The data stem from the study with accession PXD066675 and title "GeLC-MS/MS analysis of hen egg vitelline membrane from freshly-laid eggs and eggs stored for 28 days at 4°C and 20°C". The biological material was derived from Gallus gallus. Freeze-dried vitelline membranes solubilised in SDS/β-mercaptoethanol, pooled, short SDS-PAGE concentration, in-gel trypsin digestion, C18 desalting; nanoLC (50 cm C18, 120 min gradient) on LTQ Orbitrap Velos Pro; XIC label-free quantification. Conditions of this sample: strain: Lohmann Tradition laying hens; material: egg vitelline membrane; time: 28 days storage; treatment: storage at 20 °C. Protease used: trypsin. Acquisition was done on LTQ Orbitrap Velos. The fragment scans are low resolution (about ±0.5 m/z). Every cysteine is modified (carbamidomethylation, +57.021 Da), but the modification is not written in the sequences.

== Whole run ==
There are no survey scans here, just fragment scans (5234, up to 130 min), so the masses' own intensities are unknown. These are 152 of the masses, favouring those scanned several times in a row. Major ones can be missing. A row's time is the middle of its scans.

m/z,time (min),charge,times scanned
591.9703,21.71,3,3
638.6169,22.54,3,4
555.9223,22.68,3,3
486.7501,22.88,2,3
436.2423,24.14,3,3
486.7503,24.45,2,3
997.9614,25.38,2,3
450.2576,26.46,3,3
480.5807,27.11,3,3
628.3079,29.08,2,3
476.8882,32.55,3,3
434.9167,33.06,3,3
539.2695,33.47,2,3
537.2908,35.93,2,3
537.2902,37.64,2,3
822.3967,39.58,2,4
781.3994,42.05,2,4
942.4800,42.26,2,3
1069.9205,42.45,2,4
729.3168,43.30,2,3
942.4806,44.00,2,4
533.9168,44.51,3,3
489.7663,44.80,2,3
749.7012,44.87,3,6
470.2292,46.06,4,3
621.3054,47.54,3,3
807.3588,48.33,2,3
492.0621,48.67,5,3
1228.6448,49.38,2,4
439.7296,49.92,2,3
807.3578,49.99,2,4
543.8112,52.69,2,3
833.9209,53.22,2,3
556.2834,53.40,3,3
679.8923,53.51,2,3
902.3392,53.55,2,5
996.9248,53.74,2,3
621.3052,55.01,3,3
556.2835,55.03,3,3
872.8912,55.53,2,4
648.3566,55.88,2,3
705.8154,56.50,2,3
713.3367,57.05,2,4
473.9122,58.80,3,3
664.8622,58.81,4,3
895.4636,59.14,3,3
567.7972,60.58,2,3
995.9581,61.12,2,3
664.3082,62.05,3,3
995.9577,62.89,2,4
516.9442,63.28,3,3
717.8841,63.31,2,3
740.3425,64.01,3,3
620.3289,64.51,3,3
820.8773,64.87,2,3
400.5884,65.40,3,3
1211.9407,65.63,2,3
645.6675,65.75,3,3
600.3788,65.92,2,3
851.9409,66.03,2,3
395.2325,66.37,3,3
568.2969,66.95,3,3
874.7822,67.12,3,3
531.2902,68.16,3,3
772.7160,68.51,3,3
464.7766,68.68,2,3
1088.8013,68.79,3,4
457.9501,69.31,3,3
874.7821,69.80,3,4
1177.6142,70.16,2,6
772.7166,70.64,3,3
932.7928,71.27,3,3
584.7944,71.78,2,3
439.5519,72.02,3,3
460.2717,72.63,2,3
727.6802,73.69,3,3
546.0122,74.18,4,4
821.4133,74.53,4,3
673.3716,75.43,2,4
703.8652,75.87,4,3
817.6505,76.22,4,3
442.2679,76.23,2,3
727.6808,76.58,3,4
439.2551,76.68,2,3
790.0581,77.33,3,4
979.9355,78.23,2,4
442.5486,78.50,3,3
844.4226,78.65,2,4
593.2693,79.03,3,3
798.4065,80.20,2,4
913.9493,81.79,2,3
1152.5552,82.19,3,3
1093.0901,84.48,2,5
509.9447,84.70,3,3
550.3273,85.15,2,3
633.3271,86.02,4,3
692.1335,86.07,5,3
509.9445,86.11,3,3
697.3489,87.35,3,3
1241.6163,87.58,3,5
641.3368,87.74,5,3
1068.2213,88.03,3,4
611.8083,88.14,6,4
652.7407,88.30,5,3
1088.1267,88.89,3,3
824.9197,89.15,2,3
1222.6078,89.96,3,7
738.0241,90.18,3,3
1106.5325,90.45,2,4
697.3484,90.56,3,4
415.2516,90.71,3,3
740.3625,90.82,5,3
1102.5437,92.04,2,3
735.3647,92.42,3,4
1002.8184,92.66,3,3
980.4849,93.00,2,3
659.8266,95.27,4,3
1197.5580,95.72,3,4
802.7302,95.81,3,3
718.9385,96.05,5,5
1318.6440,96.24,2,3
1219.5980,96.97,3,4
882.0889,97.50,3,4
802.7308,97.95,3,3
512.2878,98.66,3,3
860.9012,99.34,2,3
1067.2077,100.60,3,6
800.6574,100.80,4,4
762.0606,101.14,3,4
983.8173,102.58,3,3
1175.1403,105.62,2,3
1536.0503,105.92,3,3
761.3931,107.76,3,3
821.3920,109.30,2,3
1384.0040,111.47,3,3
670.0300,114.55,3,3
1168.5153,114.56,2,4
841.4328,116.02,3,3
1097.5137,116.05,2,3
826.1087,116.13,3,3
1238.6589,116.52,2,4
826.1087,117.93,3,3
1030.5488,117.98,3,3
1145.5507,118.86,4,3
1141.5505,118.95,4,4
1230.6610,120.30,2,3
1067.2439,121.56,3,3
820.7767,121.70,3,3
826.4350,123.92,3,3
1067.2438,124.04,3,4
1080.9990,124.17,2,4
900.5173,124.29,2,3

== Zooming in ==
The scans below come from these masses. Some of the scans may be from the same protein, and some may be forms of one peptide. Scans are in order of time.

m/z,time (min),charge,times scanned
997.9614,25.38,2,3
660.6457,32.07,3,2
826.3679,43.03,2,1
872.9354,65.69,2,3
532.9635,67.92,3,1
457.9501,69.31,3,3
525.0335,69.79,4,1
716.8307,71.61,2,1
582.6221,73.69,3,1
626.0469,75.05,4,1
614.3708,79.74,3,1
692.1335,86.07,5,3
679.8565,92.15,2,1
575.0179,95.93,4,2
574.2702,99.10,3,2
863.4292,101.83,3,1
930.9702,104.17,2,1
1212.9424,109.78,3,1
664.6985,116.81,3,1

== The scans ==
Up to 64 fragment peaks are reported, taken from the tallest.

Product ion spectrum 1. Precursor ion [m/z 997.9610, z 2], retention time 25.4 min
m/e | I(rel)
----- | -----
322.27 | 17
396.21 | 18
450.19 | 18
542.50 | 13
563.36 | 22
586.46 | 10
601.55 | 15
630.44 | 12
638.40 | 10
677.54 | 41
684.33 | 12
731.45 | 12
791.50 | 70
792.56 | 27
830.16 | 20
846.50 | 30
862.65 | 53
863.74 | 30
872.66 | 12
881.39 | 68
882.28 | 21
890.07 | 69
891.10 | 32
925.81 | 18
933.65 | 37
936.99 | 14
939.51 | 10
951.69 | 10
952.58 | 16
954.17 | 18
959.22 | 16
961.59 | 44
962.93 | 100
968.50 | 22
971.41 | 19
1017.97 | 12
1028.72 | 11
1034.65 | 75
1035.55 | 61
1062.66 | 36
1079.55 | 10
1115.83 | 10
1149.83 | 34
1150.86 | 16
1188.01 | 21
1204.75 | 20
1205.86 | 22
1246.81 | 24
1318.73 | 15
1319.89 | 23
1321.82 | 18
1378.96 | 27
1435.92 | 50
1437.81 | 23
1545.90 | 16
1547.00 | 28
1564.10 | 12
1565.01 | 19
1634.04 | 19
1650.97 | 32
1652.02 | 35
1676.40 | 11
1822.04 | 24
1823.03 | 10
Identified fragments: 322.27 -> y(2), 677.54 -> y(5), 791.50 -> y(6), 862.65 -> y(7), 933.65 -> y(8), 1034.65 -> y(9), 1149.83 -> y(10), 1321.82 -> y(12), 1378.96 -> y(13), 1435.92 -> y(14), 1650.97 -> y(16), 890.07 -> y(17)(2+), 731.45 -> b(8), 846.50 -> b(9), 961.59 -> b(10), 1062.66 -> b(11), 1204.75 -> b(13), 1318.73 -> b(14), 1545.90 -> b(16), 1246.81 -> y(11)-18, 542.50 -> b(5)-18, 792.56 -> y(6) isotope, 863.74 -> y(7) isotope, 1035.55 -> y(9) isotope, 1150.86 -> y(10) isotope, 1652.02 -> y(16) isotope
Candidate: SEKSQGGGDDTAANNIQFR, probability 99%

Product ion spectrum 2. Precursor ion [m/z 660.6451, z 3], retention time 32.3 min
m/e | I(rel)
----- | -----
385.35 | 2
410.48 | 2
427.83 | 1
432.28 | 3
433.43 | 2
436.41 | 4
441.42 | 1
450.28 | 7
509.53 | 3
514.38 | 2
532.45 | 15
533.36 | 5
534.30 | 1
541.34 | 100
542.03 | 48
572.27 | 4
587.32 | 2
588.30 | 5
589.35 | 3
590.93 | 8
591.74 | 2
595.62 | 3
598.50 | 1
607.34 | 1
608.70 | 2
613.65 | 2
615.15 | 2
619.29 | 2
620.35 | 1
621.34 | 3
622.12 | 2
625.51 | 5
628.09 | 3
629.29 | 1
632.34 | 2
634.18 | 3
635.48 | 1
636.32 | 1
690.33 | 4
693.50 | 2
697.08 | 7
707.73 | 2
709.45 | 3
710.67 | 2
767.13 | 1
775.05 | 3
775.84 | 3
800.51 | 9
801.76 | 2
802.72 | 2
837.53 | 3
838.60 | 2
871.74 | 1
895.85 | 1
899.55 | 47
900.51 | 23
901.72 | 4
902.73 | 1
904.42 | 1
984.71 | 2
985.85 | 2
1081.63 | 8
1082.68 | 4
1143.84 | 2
Identified fragments: 432.28 -> y(4), 709.45 -> y(6), 837.53 -> y(7), 1081.63 -> y(9), 541.34 -> y(9)(2+), 590.93 -> y(10)(2+), 697.08 -> y(12)(2+), 588.30 -> b(6), 800.51 -> b(8), 899.55 -> b(9), 450.28 -> b(9)(2+), 572.27 -> b(11)(2+), 693.50 -> b(13)(2+), 775.05 -> b(14)(2+), 532.45 -> y(9)-18(2+), 589.35 -> b(6) isotope, 838.60 -> y(7) isotope, 900.51 -> b(9) isotope, 1082.68 -> y(9) isotope
Candidate: SERGSAPDVPM(ox)QNYGSLR, probability 99%

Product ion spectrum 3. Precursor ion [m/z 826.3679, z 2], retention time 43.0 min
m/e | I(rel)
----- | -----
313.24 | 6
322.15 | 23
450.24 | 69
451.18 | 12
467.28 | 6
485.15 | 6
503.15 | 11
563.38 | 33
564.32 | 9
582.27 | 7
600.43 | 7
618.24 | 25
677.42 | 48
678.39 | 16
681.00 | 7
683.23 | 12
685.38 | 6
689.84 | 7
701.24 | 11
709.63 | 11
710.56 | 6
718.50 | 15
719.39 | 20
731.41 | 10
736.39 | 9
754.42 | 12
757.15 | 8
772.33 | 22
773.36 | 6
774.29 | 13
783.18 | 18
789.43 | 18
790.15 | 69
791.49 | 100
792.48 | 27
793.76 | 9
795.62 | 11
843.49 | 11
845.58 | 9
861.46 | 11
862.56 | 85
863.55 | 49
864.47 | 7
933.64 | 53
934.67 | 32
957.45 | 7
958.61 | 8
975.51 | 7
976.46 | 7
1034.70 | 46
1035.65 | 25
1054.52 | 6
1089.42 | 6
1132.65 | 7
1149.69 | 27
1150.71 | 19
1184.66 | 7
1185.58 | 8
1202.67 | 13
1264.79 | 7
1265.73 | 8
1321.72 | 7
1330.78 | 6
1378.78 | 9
Relative to scan 1, this peptide measures about 343.19 Da lighter. The peaks in common include scan 1's y(5), y(6), y(7), y(8), y(9), y(10), y(12) and y(13). Shifted by that mass: that scan's b(9) to 503.15 (b(6) here), b(10) to 618.24 (b(7) here), b(11) to 719.39 (b(8) here), b(13) to 861.46 (b(10) here), b(14) to 975.51 (b(11) here).
Identified fragments: 322.15 -> y(2), 450.24 -> y(3), 563.38 -> y(4), 677.42 -> y(5), 791.49 -> y(6), 862.56 -> y(7), 933.64 -> y(8), 467.28 -> y(8)(2+), 1034.70 -> y(9), 1149.69 -> y(10), 1264.79 -> y(11), 1321.72 -> y(12), 1378.78 -> y(13), 689.84 -> y(13)(2+), 718.50 -> y(14)(2+), 783.18 -> y(15)(2+), 503.15 -> b(6), 618.24 -> b(7), 719.39 -> b(8), 790.15 -> b(9), 861.46 -> b(10), 975.51 -> b(11), 1089.42 -> b(12), 1202.67 -> b(13), 1330.78 -> b(14), 845.58 -> y(7)-17, 1132.65 -> y(10)-17, 681.00 -> y(13)-18(2+), 709.63 -> y(14)-18(2+), 313.24 -> b(4)-18, 485.15 -> b(6)-18, 600.43 -> b(7)-18, 701.24 -> b(8)-18, 772.33 -> b(9)-18, 843.49 -> b(10)-18, 957.45 -> b(11)-18, 1184.66 -> b(13)-18, 1185.58 -> b(13)-17, 451.18 -> y(3) isotope, 564.32 -> y(4) isotope, 678.39 -> y(5) isotope, 792.48 -> y(6) isotope, 863.55 -> y(7) isotope, 934.67 -> y(8) isotope, 1035.65 -> y(9) isotope, 1150.71 -> y(10) isotope
Candidate: SQ(deam)GGGDDTAANNIQFR, probability 98%

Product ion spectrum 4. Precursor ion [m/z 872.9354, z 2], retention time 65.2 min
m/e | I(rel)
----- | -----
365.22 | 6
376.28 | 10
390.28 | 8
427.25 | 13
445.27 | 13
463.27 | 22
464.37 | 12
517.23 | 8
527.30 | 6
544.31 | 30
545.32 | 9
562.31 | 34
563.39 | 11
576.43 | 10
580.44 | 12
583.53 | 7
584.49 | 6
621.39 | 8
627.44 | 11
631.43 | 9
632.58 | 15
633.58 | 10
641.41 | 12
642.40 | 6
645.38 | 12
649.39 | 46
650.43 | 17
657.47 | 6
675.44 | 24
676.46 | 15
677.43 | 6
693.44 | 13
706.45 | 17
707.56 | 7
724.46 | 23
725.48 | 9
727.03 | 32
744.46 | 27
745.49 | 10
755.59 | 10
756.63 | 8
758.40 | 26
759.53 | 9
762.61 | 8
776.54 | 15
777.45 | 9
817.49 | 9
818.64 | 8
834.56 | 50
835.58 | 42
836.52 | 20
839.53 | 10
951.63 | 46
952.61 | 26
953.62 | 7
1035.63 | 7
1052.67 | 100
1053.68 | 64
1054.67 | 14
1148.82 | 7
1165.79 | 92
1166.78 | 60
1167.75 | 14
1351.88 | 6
Identified fragments: 390.28 -> y(3), 527.30 -> y(4), 641.41 -> y(6), 755.59 -> y(7), 951.63 -> y(9), 1052.67 -> y(10), 1165.79 -> y(11), 583.53 -> y(11)(2+), 1351.88 -> y(13), 727.03 -> y(14)(2+), 580.44 -> b(5), 693.44 -> b(6), 1035.63 -> y(10)-17, 1148.82 -> y(11)-17, 376.28 -> b(3)-18, 463.27 -> b(4)-18, 562.31 -> b(5)-18, 675.44 -> b(6)-18, 776.54 -> b(7)-18, 563.39 -> b(5)-18 isotope, 642.40 -> y(6) isotope, 777.45 -> b(7)-18 isotope, 952.61 -> y(9) isotope, 1053.68 -> y(10) isotope, 1166.78 -> y(11) isotope
Candidate: EYTSVITVPNGGHWGK, probability 99%

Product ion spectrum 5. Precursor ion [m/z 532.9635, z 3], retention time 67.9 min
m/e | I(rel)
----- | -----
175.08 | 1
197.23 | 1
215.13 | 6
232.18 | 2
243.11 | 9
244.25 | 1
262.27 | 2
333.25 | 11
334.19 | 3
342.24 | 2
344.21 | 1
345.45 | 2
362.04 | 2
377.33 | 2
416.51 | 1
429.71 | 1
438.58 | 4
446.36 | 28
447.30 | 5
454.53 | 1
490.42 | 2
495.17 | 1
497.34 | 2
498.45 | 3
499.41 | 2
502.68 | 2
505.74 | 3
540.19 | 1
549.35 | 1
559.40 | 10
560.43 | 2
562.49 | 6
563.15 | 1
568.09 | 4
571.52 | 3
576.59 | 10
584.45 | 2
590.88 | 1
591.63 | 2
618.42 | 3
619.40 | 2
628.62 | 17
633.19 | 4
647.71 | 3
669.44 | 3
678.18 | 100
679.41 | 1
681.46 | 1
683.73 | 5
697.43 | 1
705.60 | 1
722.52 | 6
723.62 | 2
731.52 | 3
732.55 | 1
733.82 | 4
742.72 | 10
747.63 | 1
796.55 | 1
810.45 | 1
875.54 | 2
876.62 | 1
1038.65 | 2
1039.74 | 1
Identified fragments: 333.25 -> y(3), 446.36 -> y(4), 559.40 -> y(5), 722.52 -> y(6), 571.52 -> y(9)(2+), 628.62 -> y(10)(2+), 678.18 -> y(11)(2+), 742.72 -> y(12)(2+), 243.11 -> b(2), 342.24 -> b(3), 584.45 -> b(5), 875.54 -> b(7), 438.58 -> b(7)(2+), 576.59 -> b(9)(2+), 633.19 -> b(10)(2+), 498.45 -> y(8)-18(2+), 562.49 -> y(9)-18(2+), 447.30 -> y(4) isotope, 560.43 -> y(5) isotope, 723.62 -> y(6) isotope, 876.62 -> b(7) isotope
Candidate: LEVNKYQYLITGR, probability 99%

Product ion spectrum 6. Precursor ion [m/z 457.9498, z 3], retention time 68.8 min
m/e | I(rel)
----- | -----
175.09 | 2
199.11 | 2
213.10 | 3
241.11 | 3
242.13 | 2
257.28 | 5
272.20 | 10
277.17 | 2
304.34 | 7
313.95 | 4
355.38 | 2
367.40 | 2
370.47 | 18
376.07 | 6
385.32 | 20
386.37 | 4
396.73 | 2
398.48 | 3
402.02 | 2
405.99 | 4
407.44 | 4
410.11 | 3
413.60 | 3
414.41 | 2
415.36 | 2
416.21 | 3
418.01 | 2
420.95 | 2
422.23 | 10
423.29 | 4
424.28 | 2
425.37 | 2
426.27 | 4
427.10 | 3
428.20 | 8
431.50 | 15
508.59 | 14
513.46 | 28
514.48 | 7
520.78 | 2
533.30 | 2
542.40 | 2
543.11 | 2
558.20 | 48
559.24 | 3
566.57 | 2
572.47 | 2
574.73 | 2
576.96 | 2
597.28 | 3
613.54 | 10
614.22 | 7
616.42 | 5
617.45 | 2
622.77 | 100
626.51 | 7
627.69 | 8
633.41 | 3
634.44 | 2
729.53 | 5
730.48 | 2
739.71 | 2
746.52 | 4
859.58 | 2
Identified fragments: 175.09 -> y(1), 272.20 -> y(2), 385.32 -> y(3), 513.46 -> y(4), 257.28 -> y(4)(2+), 626.51 -> y(5), 313.95 -> y(5)(2+), 739.71 -> y(6), 370.47 -> y(6)(2+), 508.59 -> y(8)(2+), 558.20 -> y(9)(2+), 622.77 -> y(10)(2+), 633.41 -> b(5), 746.52 -> b(6), 859.58 -> b(7), 613.54 -> y(10)-18(2+), 386.37 -> y(3) isotope, 514.48 -> y(4) isotope
Candidate: KEVFELLKIPR, probability 99%

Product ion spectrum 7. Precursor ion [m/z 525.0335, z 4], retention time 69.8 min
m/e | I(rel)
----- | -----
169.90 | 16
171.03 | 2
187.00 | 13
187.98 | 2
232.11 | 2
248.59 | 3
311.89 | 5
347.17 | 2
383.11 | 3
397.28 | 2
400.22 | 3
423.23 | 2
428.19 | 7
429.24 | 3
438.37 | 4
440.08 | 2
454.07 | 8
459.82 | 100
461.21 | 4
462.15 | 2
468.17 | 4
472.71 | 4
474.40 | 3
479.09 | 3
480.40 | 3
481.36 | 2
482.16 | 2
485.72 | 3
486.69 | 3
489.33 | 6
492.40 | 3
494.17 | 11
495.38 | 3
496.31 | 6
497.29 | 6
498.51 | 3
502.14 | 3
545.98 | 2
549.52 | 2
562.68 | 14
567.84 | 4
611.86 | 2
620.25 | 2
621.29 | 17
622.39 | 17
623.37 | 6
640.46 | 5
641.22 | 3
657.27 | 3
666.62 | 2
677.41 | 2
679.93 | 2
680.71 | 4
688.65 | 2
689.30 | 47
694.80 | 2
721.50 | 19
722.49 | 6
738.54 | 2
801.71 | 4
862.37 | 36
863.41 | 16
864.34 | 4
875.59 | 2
Identified fragments: 496.31 -> y(4), 562.68 -> y(9)(2+), 611.86 -> y(10)(2+), 640.46 -> y(11)(2+), 689.30 -> y(12)(2+), 459.82 -> y(12)(3+), 738.54 -> y(13)(2+), 397.28 -> b(3), 494.17 -> b(4), 721.50 -> b(6), 722.49 -> b(6) isotope
Candidate: LPWPQVPGVM(ox)RPLNPSHR, probability 99%

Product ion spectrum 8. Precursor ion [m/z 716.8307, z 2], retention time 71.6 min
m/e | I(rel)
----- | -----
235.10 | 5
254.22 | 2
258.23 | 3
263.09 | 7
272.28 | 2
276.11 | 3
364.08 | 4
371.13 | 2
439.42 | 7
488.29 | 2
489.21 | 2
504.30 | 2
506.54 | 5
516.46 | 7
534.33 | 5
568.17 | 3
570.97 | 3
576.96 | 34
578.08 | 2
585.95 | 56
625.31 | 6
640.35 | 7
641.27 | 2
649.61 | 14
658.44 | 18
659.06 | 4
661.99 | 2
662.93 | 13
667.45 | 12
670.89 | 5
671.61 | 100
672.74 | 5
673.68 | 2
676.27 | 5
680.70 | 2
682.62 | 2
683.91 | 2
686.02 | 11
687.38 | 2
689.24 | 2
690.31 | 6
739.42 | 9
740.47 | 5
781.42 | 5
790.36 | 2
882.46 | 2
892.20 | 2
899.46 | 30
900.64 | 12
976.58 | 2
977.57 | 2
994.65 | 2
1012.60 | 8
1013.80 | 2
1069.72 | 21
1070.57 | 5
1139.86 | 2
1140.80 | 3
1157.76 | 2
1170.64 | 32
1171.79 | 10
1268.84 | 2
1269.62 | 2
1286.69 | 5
Identified fragments: 439.42 -> y(3), 625.31 -> y(4), 739.42 -> y(5), 899.46 -> y(6), 1012.60 -> y(7), 1069.72 -> y(8), 1170.64 -> y(9), 585.95 -> y(9)(2+), 667.45 -> y(10)(2+), 263.09 -> b(2), 534.33 -> b(5), 1286.69 -> b(10), 258.23 -> y(2)-18, 882.46 -> y(6)-17, 576.96 -> y(9)-18(2+), 658.44 -> y(10)-18(2+), 516.46 -> b(5)-18, 976.58 -> b(8)-18, 977.57 -> b(8)-17, 740.47 -> y(5) isotope, 900.64 -> y(6) isotope, 1070.57 -> y(8) isotope, 1171.79 -> y(9) isotope
Candidate: VYTGLCNWYEK, probability 99%

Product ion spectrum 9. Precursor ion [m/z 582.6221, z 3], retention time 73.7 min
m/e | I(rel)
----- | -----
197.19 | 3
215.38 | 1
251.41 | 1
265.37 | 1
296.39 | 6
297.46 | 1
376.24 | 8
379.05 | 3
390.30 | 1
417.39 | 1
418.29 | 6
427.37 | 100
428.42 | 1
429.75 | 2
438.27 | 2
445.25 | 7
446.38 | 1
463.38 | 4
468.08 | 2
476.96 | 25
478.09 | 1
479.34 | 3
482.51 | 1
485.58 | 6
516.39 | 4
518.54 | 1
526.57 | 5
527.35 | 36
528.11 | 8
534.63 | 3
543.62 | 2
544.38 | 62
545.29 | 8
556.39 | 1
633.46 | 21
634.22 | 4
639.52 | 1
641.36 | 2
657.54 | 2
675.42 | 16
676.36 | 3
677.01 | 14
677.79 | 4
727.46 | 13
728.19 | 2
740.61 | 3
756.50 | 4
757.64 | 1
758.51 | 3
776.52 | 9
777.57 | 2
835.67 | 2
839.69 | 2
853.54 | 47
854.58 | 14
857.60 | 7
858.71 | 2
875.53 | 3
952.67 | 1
Relative to scan 4, this peptide measures about 0.99 Da heavier. The peaks in common include that scan's y(4), y(6) and y(14)(2+).
Identified fragments: 527.35 -> y(4), 641.36 -> y(6), 756.50 -> y(7), 853.54 -> y(8), 427.37 -> y(8)(2+), 476.96 -> y(9)(2+), 633.46 -> y(12)(2+), 677.01 -> y(13)(2+), 727.46 -> y(14)(2+), 376.24 -> b(3)-18, 463.38 -> b(4)-18, 675.42 -> b(6)-18, 776.52 -> b(7)-18, 875.53 -> b(8)-18, 544.38 -> b(10)-18(2+), 676.36 -> b(6)-18 isotope, 757.64 -> y(7) isotope, 777.57 -> b(7)-18 isotope, 854.58 -> y(8) isotope
Candidate: EYTSVITVPN(deam)GGHWGK, probability 90%

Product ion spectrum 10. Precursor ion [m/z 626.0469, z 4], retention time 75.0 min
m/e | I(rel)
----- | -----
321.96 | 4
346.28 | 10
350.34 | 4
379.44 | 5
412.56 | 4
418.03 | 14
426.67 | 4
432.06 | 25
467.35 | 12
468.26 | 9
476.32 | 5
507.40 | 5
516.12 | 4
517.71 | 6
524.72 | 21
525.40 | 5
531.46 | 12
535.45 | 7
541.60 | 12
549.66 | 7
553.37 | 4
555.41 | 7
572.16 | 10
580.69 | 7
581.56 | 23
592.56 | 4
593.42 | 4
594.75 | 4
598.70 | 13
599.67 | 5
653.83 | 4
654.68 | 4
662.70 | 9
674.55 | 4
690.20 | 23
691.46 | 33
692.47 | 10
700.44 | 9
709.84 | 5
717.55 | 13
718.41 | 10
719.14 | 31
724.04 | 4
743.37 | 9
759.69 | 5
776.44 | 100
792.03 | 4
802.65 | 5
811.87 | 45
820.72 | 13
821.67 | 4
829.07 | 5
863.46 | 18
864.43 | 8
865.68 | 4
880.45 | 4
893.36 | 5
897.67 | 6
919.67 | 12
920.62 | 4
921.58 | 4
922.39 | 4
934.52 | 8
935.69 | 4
Identified fragments: 379.44 -> y(3), 507.40 -> y(4), 691.46 -> y(6), 346.28 -> y(6)(2+), 820.72 -> y(7), 919.67 -> y(8), 524.72 -> y(9)(2+), 690.20 -> y(12)(2+), 811.87 -> y(15)(2+), 541.60 -> y(15)(3+), 893.36 -> y(16)(2+), 717.55 -> b(6), 880.45 -> b(7), 700.44 -> b(6)-17, 863.46 -> b(7)-17, 934.52 -> b(8)-17, 662.70 -> b(12)-18(2+), 692.47 -> y(6) isotope, 821.67 -> y(7) isotope, 864.43 -> b(7)-17 isotope, 920.62 -> y(8) isotope, 935.69 -> b(8)-17 isotope
Candidate: QFCHSGYAN(deam)GFALKVEPSQFGR, probability 98%

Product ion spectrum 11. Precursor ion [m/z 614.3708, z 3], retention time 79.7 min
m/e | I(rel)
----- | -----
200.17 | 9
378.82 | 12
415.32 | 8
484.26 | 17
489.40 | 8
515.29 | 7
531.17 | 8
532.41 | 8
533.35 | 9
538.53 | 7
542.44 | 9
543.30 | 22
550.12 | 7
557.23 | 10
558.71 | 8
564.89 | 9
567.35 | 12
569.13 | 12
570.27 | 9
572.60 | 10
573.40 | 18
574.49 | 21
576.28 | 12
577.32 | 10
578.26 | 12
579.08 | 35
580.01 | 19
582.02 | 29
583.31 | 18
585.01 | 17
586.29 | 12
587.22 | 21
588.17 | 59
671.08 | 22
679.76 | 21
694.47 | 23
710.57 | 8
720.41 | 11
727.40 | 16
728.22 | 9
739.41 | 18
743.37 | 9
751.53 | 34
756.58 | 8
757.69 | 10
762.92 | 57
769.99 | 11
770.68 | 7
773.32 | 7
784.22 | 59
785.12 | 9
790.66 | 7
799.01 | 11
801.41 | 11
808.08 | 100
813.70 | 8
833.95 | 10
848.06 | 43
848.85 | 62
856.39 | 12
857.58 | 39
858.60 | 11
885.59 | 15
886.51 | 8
Identified fragments: 756.58 -> y(6), 885.59 -> y(7), 574.49 -> y(9)(2+), 679.76 -> y(11)(2+), 694.47 -> b(6), 857.58 -> b(7), 543.30 -> b(9)(2+), 727.40 -> b(12)(2+), 784.22 -> b(13)(2+), 848.06 -> b(14)(2+), 858.60 -> b(7) isotope, 886.51 -> y(7) isotope
Candidate: VLRDPIYVEVRLLQK, probability 99%

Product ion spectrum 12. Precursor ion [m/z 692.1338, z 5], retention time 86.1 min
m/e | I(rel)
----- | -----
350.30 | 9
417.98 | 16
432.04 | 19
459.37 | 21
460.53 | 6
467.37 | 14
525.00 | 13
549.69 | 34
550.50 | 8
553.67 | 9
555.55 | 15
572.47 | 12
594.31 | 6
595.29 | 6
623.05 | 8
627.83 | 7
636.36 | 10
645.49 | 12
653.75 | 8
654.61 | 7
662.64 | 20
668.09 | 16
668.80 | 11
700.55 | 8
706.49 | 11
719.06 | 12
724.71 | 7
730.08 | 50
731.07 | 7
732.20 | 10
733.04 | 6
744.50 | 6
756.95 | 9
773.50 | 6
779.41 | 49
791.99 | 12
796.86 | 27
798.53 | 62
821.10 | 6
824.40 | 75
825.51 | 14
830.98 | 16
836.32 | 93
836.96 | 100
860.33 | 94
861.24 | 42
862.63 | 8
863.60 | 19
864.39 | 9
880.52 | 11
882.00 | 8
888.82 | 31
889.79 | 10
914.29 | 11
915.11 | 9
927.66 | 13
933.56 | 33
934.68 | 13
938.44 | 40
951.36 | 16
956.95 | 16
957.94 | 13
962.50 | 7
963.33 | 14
Identified fragments: 459.37 -> y(4), 572.47 -> y(5), 744.50 -> y(7), 594.31 -> y(11)(2+), 668.09 -> y(12)(2+), 824.40 -> y(15)(2+), 888.82 -> y(16)(2+), 938.44 -> y(17)(2+), 730.08 -> y(20)(3+), 779.41 -> y(21)(3+), 798.53 -> y(22)(3+), 836.32 -> y(23)(3+), 951.36 -> b(8), 460.53 -> y(4) isotope
Candidate: QFCHSGYANGFALKVEPSQ(deam)FGRDDTALNGIR, probability 35%; or QFCHSGYANGFALKVEPSQFGRDDTALN(deam)GIR, probability 10%; or QFCHSGYAN(deam)GFALKVEPSQFGRDDTALNGIR, probability 10%
Localization is not certain.

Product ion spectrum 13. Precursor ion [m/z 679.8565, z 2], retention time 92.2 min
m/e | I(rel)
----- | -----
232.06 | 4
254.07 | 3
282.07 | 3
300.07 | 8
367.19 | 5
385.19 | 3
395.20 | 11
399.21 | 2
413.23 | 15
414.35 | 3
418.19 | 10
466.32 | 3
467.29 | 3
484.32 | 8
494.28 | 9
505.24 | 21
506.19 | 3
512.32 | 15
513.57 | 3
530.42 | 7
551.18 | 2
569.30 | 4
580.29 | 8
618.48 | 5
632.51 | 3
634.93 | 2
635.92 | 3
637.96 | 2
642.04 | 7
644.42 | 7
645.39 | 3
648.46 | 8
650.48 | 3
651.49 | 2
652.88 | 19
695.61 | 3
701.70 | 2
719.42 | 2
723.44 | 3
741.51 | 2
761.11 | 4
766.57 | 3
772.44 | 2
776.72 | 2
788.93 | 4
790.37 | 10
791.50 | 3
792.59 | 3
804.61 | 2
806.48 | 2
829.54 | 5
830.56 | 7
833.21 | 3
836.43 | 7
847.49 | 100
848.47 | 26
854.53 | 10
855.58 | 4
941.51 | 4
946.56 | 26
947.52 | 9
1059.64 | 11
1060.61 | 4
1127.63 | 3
Identified fragments: 232.06 -> y(2), 418.19 -> y(3), 505.24 -> y(4), 618.48 -> y(5), 790.37 -> y(7), 847.49 -> y(8), 946.56 -> y(9), 1059.64 -> y(10), 580.29 -> y(11)(2+), 300.07 -> b(3), 413.23 -> b(4), 512.32 -> b(5), 569.30 -> b(6), 741.51 -> b(8), 854.53 -> b(9), 941.51 -> b(10), 1127.63 -> b(11), 772.44 -> y(7)-18, 829.54 -> y(8)-18, 282.07 -> b(3)-18, 395.20 -> b(4)-18, 494.28 -> b(5)-18, 723.44 -> b(8)-18, 836.43 -> b(9)-18, 385.19 -> a(4), 484.32 -> a(5), 414.35 -> b(4) isotope, 506.19 -> y(4) isotope, 791.50 -> y(7) isotope, 848.47 -> y(8) isotope, 855.58 -> b(9) isotope, 947.52 -> y(9) isotope, 1060.61 -> y(10) isotope
Candidate: EAVLVGDGLSWGR, probability 99%

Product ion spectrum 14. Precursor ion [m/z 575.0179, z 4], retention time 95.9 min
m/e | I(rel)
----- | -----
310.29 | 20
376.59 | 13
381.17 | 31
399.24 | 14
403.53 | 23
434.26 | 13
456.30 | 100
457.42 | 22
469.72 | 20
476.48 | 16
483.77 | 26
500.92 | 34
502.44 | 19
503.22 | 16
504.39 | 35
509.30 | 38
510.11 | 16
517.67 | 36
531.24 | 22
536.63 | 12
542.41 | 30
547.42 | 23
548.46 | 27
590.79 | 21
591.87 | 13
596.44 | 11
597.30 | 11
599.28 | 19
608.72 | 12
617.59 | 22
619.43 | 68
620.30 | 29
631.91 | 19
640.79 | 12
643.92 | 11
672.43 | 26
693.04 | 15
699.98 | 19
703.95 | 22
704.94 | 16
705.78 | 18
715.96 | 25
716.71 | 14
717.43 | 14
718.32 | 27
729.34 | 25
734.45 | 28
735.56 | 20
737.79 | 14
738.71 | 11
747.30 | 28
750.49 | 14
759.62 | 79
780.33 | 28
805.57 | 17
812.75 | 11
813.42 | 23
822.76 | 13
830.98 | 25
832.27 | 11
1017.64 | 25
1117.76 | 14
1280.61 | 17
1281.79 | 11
Identified fragments: 456.30 -> y(4), 619.43 -> y(5), 310.29 -> y(5)(2+), 734.45 -> y(6), 805.57 -> y(7), 509.30 -> y(9)(2+), 590.79 -> y(10)(2+), 672.43 -> y(11)(2+), 715.96 -> y(12)(2+), 759.62 -> y(13)(2+), 780.33 -> b(7), 1280.61 -> b(11), 640.79 -> b(11)(2+), 747.30 -> b(13)(2+), 717.43 -> y(6)-17, 599.28 -> b(6)-18, 631.91 -> b(11)-18(2+), 737.79 -> b(13)-18(2+), 830.98 -> b(15)-18(2+), 1017.64 -> y(9) or b(18)-18(2+), 457.42 -> y(4) isotope, 620.30 -> y(5) isotope, 1281.79 -> b(11) isotope
Candidate: IATDESYSSYYPDADYPLVK, probability 99%

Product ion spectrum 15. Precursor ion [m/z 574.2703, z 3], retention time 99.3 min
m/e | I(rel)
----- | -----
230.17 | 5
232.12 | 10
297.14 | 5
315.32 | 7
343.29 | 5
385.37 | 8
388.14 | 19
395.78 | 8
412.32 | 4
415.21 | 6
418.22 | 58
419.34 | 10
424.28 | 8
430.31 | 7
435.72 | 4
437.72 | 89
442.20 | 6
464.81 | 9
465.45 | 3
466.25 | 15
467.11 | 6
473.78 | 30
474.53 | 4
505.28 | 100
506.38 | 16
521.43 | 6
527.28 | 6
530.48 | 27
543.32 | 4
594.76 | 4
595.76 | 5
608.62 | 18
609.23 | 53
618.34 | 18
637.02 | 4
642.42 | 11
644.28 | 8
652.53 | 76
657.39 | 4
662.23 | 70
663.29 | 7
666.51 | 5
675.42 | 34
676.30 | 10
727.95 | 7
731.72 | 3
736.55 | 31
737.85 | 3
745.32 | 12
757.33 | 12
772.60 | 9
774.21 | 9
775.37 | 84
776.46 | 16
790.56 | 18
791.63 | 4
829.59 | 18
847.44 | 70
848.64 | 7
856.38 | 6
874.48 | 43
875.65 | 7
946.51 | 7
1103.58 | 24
Compared with scan 13, the neutral mass is about 362.09 Da heavier. The peaks in common include that scan's y(2), y(3), y(4), y(5), y(7), y(8) and y(9). Moved by the same mass: that scan's b(3) to 662.23 (b(6) here), b(4) to 775.37 (b(7) here), b(5) to 874.48 (b(8) here), b(8) to 1103.58 (b(11) here).
Identified fragments: 232.12 -> y(2), 418.22 -> y(3), 505.28 -> y(4), 618.34 -> y(5), 675.42 -> y(6), 790.56 -> y(7), 395.78 -> y(7)(2+), 847.44 -> y(8), 424.28 -> y(8)(2+), 946.51 -> y(9), 473.78 -> y(9)(2+), 530.48 -> y(10)(2+), 662.23 -> b(6), 775.37 -> b(7), 874.48 -> b(8), 437.72 -> b(8)(2+), 466.25 -> b(9)(2+), 1103.58 -> b(11), 609.23 -> b(12)(2+), 652.53 -> b(13)(2+), 745.32 -> b(14)(2+), 774.21 -> b(15)(2+), 657.39 -> y(6)-18, 415.21 -> y(8)-18(2+), 464.81 -> y(9)-18(2+), 521.43 -> y(10)-18(2+), 230.17 -> b(2)-18, 644.28 -> b(6)-18, 757.33 -> b(7)-18, 856.38 -> b(8)-18, 543.32 -> b(11)-18(2+), 736.55 -> b(14)-18(2+), 419.34 -> y(3) isotope, 506.38 -> y(4) isotope, 663.29 -> b(6) isotope, 676.30 -> y(6) isotope, 776.46 -> b(7) isotope, 791.63 -> y(7) isotope, 848.64 -> y(8) isotope, 875.65 -> b(8) isotope
Candidate: CSDEAVLVGDGLSWGR, probability 99%

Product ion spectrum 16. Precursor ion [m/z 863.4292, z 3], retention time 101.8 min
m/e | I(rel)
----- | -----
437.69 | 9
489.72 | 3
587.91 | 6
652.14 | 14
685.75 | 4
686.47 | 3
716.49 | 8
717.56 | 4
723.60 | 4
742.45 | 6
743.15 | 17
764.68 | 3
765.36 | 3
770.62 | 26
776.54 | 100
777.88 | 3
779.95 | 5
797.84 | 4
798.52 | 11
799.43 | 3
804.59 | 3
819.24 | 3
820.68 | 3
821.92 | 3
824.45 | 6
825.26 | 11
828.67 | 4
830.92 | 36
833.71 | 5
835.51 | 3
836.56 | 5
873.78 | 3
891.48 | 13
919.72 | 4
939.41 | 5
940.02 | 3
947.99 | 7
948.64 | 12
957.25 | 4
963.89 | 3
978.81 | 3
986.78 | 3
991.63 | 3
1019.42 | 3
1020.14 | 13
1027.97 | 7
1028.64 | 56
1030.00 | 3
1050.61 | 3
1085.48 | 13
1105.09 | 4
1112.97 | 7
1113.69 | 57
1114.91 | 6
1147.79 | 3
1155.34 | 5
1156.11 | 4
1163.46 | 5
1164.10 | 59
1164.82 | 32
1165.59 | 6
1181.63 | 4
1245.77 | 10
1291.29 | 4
Identified fragments: 437.69 -> y(7)(2+), 652.14 -> y(10)(2+), 716.49 -> y(11)(2+), 947.99 -> y(14)(2+), 1027.97 -> y(15)(2+), 776.54 -> y(18)(3+)
Candidate: VYTGLCNWYEKWDRLTLSQR, probability 90%

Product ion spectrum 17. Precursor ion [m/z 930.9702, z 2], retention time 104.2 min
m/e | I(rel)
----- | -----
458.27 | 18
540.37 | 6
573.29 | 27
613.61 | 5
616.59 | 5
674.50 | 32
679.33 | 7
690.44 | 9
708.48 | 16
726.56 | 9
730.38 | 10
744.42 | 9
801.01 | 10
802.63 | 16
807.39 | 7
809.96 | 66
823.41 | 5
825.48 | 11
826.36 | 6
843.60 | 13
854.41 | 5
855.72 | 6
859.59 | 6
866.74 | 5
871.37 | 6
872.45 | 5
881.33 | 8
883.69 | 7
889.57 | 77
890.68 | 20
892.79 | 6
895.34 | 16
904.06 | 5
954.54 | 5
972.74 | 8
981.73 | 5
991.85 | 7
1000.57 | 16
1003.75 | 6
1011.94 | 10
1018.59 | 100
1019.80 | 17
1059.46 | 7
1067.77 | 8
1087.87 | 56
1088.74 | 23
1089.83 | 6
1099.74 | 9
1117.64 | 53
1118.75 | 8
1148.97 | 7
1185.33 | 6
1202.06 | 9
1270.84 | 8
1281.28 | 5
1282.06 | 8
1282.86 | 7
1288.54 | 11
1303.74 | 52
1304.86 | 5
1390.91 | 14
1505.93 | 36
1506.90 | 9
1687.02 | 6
Identified fragments: none made
Candidate: unidentified

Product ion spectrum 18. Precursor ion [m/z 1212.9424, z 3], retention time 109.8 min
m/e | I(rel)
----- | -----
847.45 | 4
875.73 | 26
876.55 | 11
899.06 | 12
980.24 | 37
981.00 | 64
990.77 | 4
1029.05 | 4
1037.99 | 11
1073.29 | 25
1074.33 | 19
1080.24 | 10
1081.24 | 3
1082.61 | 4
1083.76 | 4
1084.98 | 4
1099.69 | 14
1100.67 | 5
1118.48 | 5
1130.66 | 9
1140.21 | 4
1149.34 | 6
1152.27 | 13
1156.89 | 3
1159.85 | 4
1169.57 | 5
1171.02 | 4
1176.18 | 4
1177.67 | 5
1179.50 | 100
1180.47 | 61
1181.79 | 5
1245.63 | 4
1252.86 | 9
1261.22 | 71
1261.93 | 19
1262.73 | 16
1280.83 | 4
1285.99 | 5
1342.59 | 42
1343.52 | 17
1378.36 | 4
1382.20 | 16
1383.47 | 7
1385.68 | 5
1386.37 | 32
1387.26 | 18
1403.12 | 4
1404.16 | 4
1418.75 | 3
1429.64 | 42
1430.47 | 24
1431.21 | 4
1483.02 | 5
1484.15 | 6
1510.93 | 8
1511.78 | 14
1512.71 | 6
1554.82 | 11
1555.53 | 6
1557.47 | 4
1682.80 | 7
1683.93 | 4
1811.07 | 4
Compared with scan 14, the neutral mass is about 1339.76 Da heavier. Moved by the same mass, divided by the ion's charge: that scan's y(5)(2+) to 980.24 (y(16)(2+) here), y(9)(2+) to 1179.50 (y(20)(2+) here), y(11)(2+) to 1342.59 (y(22)(2+) here), y(12)(2+) to 1385.68 (y(23)(2+) here), y(13)(2+) to 1429.64 (y(24)(2+) here).
Identified fragments: 875.73 -> y(7), 980.24 -> y(16)(2+), 1037.99 -> y(17)(2+), 1073.29 -> y(18)(2+), 1130.66 -> y(19)(2+), 1179.50 -> y(20)(2+), 1342.59 -> y(22)(2+), 1385.68 -> y(23)(2+), 1429.64 -> y(24)(2+), 1510.93 -> y(25)(2+), 1140.21 -> b(20)(2+), 876.55 -> y(7) isotope
Candidate: IATDESYSSYYPDADYPLVKVLRDPIYVEVR, probability 99%

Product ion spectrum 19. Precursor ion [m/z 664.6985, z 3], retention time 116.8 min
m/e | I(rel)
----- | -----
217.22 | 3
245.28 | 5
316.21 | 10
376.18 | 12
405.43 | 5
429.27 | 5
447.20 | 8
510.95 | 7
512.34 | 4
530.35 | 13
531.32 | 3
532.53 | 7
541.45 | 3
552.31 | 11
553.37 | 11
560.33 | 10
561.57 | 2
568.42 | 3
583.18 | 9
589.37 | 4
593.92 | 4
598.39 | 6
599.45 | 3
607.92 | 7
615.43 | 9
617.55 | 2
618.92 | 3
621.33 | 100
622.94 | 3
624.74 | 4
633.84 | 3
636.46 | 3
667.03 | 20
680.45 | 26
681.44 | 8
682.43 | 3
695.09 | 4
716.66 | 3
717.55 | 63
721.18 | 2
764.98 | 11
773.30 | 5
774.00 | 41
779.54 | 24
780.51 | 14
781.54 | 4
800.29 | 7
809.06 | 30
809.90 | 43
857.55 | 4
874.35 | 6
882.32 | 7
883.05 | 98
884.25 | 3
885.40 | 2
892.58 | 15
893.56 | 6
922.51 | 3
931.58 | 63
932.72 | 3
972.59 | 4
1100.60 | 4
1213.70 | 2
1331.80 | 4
Identified fragments: 552.31 -> y(4), 680.45 -> y(5), 779.54 -> y(6), 892.58 -> y(7), 510.95 -> y(8)(2+), 568.42 -> y(9)(2+), 1331.80 -> y(11), 809.06 -> y(14)(2+), 621.33 -> y(16)(3+), 376.18 -> b(3), 447.20 -> b(4), 560.33 -> b(5), 857.55 -> b(8), 972.59 -> b(9), 1100.60 -> b(10), 1213.70 -> b(11), 721.18 -> b(13)(2+), 598.39 -> b(11)-18(2+), 615.43 -> y(16)-18(3+) or y(16)-17(3+), 681.44 -> y(5) isotope, 780.51 -> y(6) isotope, 893.56 -> y(7) isotope
Candidate: MPFALTPVDKLVQFMVR, probability 99%

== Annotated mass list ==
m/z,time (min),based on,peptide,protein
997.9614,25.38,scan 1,SEKSQGGGDDTAANNIQFR,VMO1
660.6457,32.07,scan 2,SERGSAPDVPM(ox)QNYGSLR,VTG2
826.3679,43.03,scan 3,SQ(deam)GGGDDTAANNIQFR,VMO1
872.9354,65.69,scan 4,EYTSVITVPNGGHWGK,VMO1
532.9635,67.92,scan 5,LEVNKYQYLITGR,TIMP3
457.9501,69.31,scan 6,KEVFELLKIPR,UMOD
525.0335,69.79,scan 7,LPWPQVPGVM(ox)RPLNPSHR,Ovocalyxin-32 (Q90YI1)
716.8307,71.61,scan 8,VYTGLCNWYEK,TIMP3
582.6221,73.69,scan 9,EYTSVITVPN(deam)GGHWGK,VMO1
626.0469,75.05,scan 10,QFCHSGYAN(deam)GFALKVEPSQFGR,VMO1
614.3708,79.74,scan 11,VLRDPIYVEVRLLQK,ZP1
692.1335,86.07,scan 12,QFCHSGYANGFALKVEPSQ(deam)FGRDDTALNGIR (only a guess),"VMO1, if the peptide is right"
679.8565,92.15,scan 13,EAVLVGDGLSWGR,VMO1
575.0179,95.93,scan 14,IATDESYSSYYPDADYPLVK,ZP1
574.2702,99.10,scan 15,CSDEAVLVGDGLSWGR,VMO1
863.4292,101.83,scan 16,VYTGLCNWYEKWDRLTLSQR,TIMP3
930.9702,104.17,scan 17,unknown,-
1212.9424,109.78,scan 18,IATDESYSSYYPDADYPLVKVLRDPIYVEVR,ZP1
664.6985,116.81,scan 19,MPFALTPVDKLVQFMVR,UMOD

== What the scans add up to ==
- Scans 1, 3, 4, 9, 10, 13 and 15: 6 peptides of Vitelline membrane outer layer protein 1 (VMO1, P41366). These scans cover residues 24-39, 44-65 and 111-145 of its 183 residues. Scan 12 may belong here too.
- Scans 5, 8 and 16: 3 peptides of Metalloproteinase inhibitor 3 (TIMP3, P26652). These scans cover residues 96-108 and 114-133 of its 212 residues.
- Scans 6 and 19: 2 peptides of Uromodulin (UMOD, A0A8V0ZX78). These scans cover residues 99-109 and 194-210 of its 419 residues.
- Scans 11, 14 and 18: 3 peptides of Zona pellucida glycoprotein 1 (ZP1, A0A8V0Z7G6). These scans cover residues 822-856 of its 1100 residues.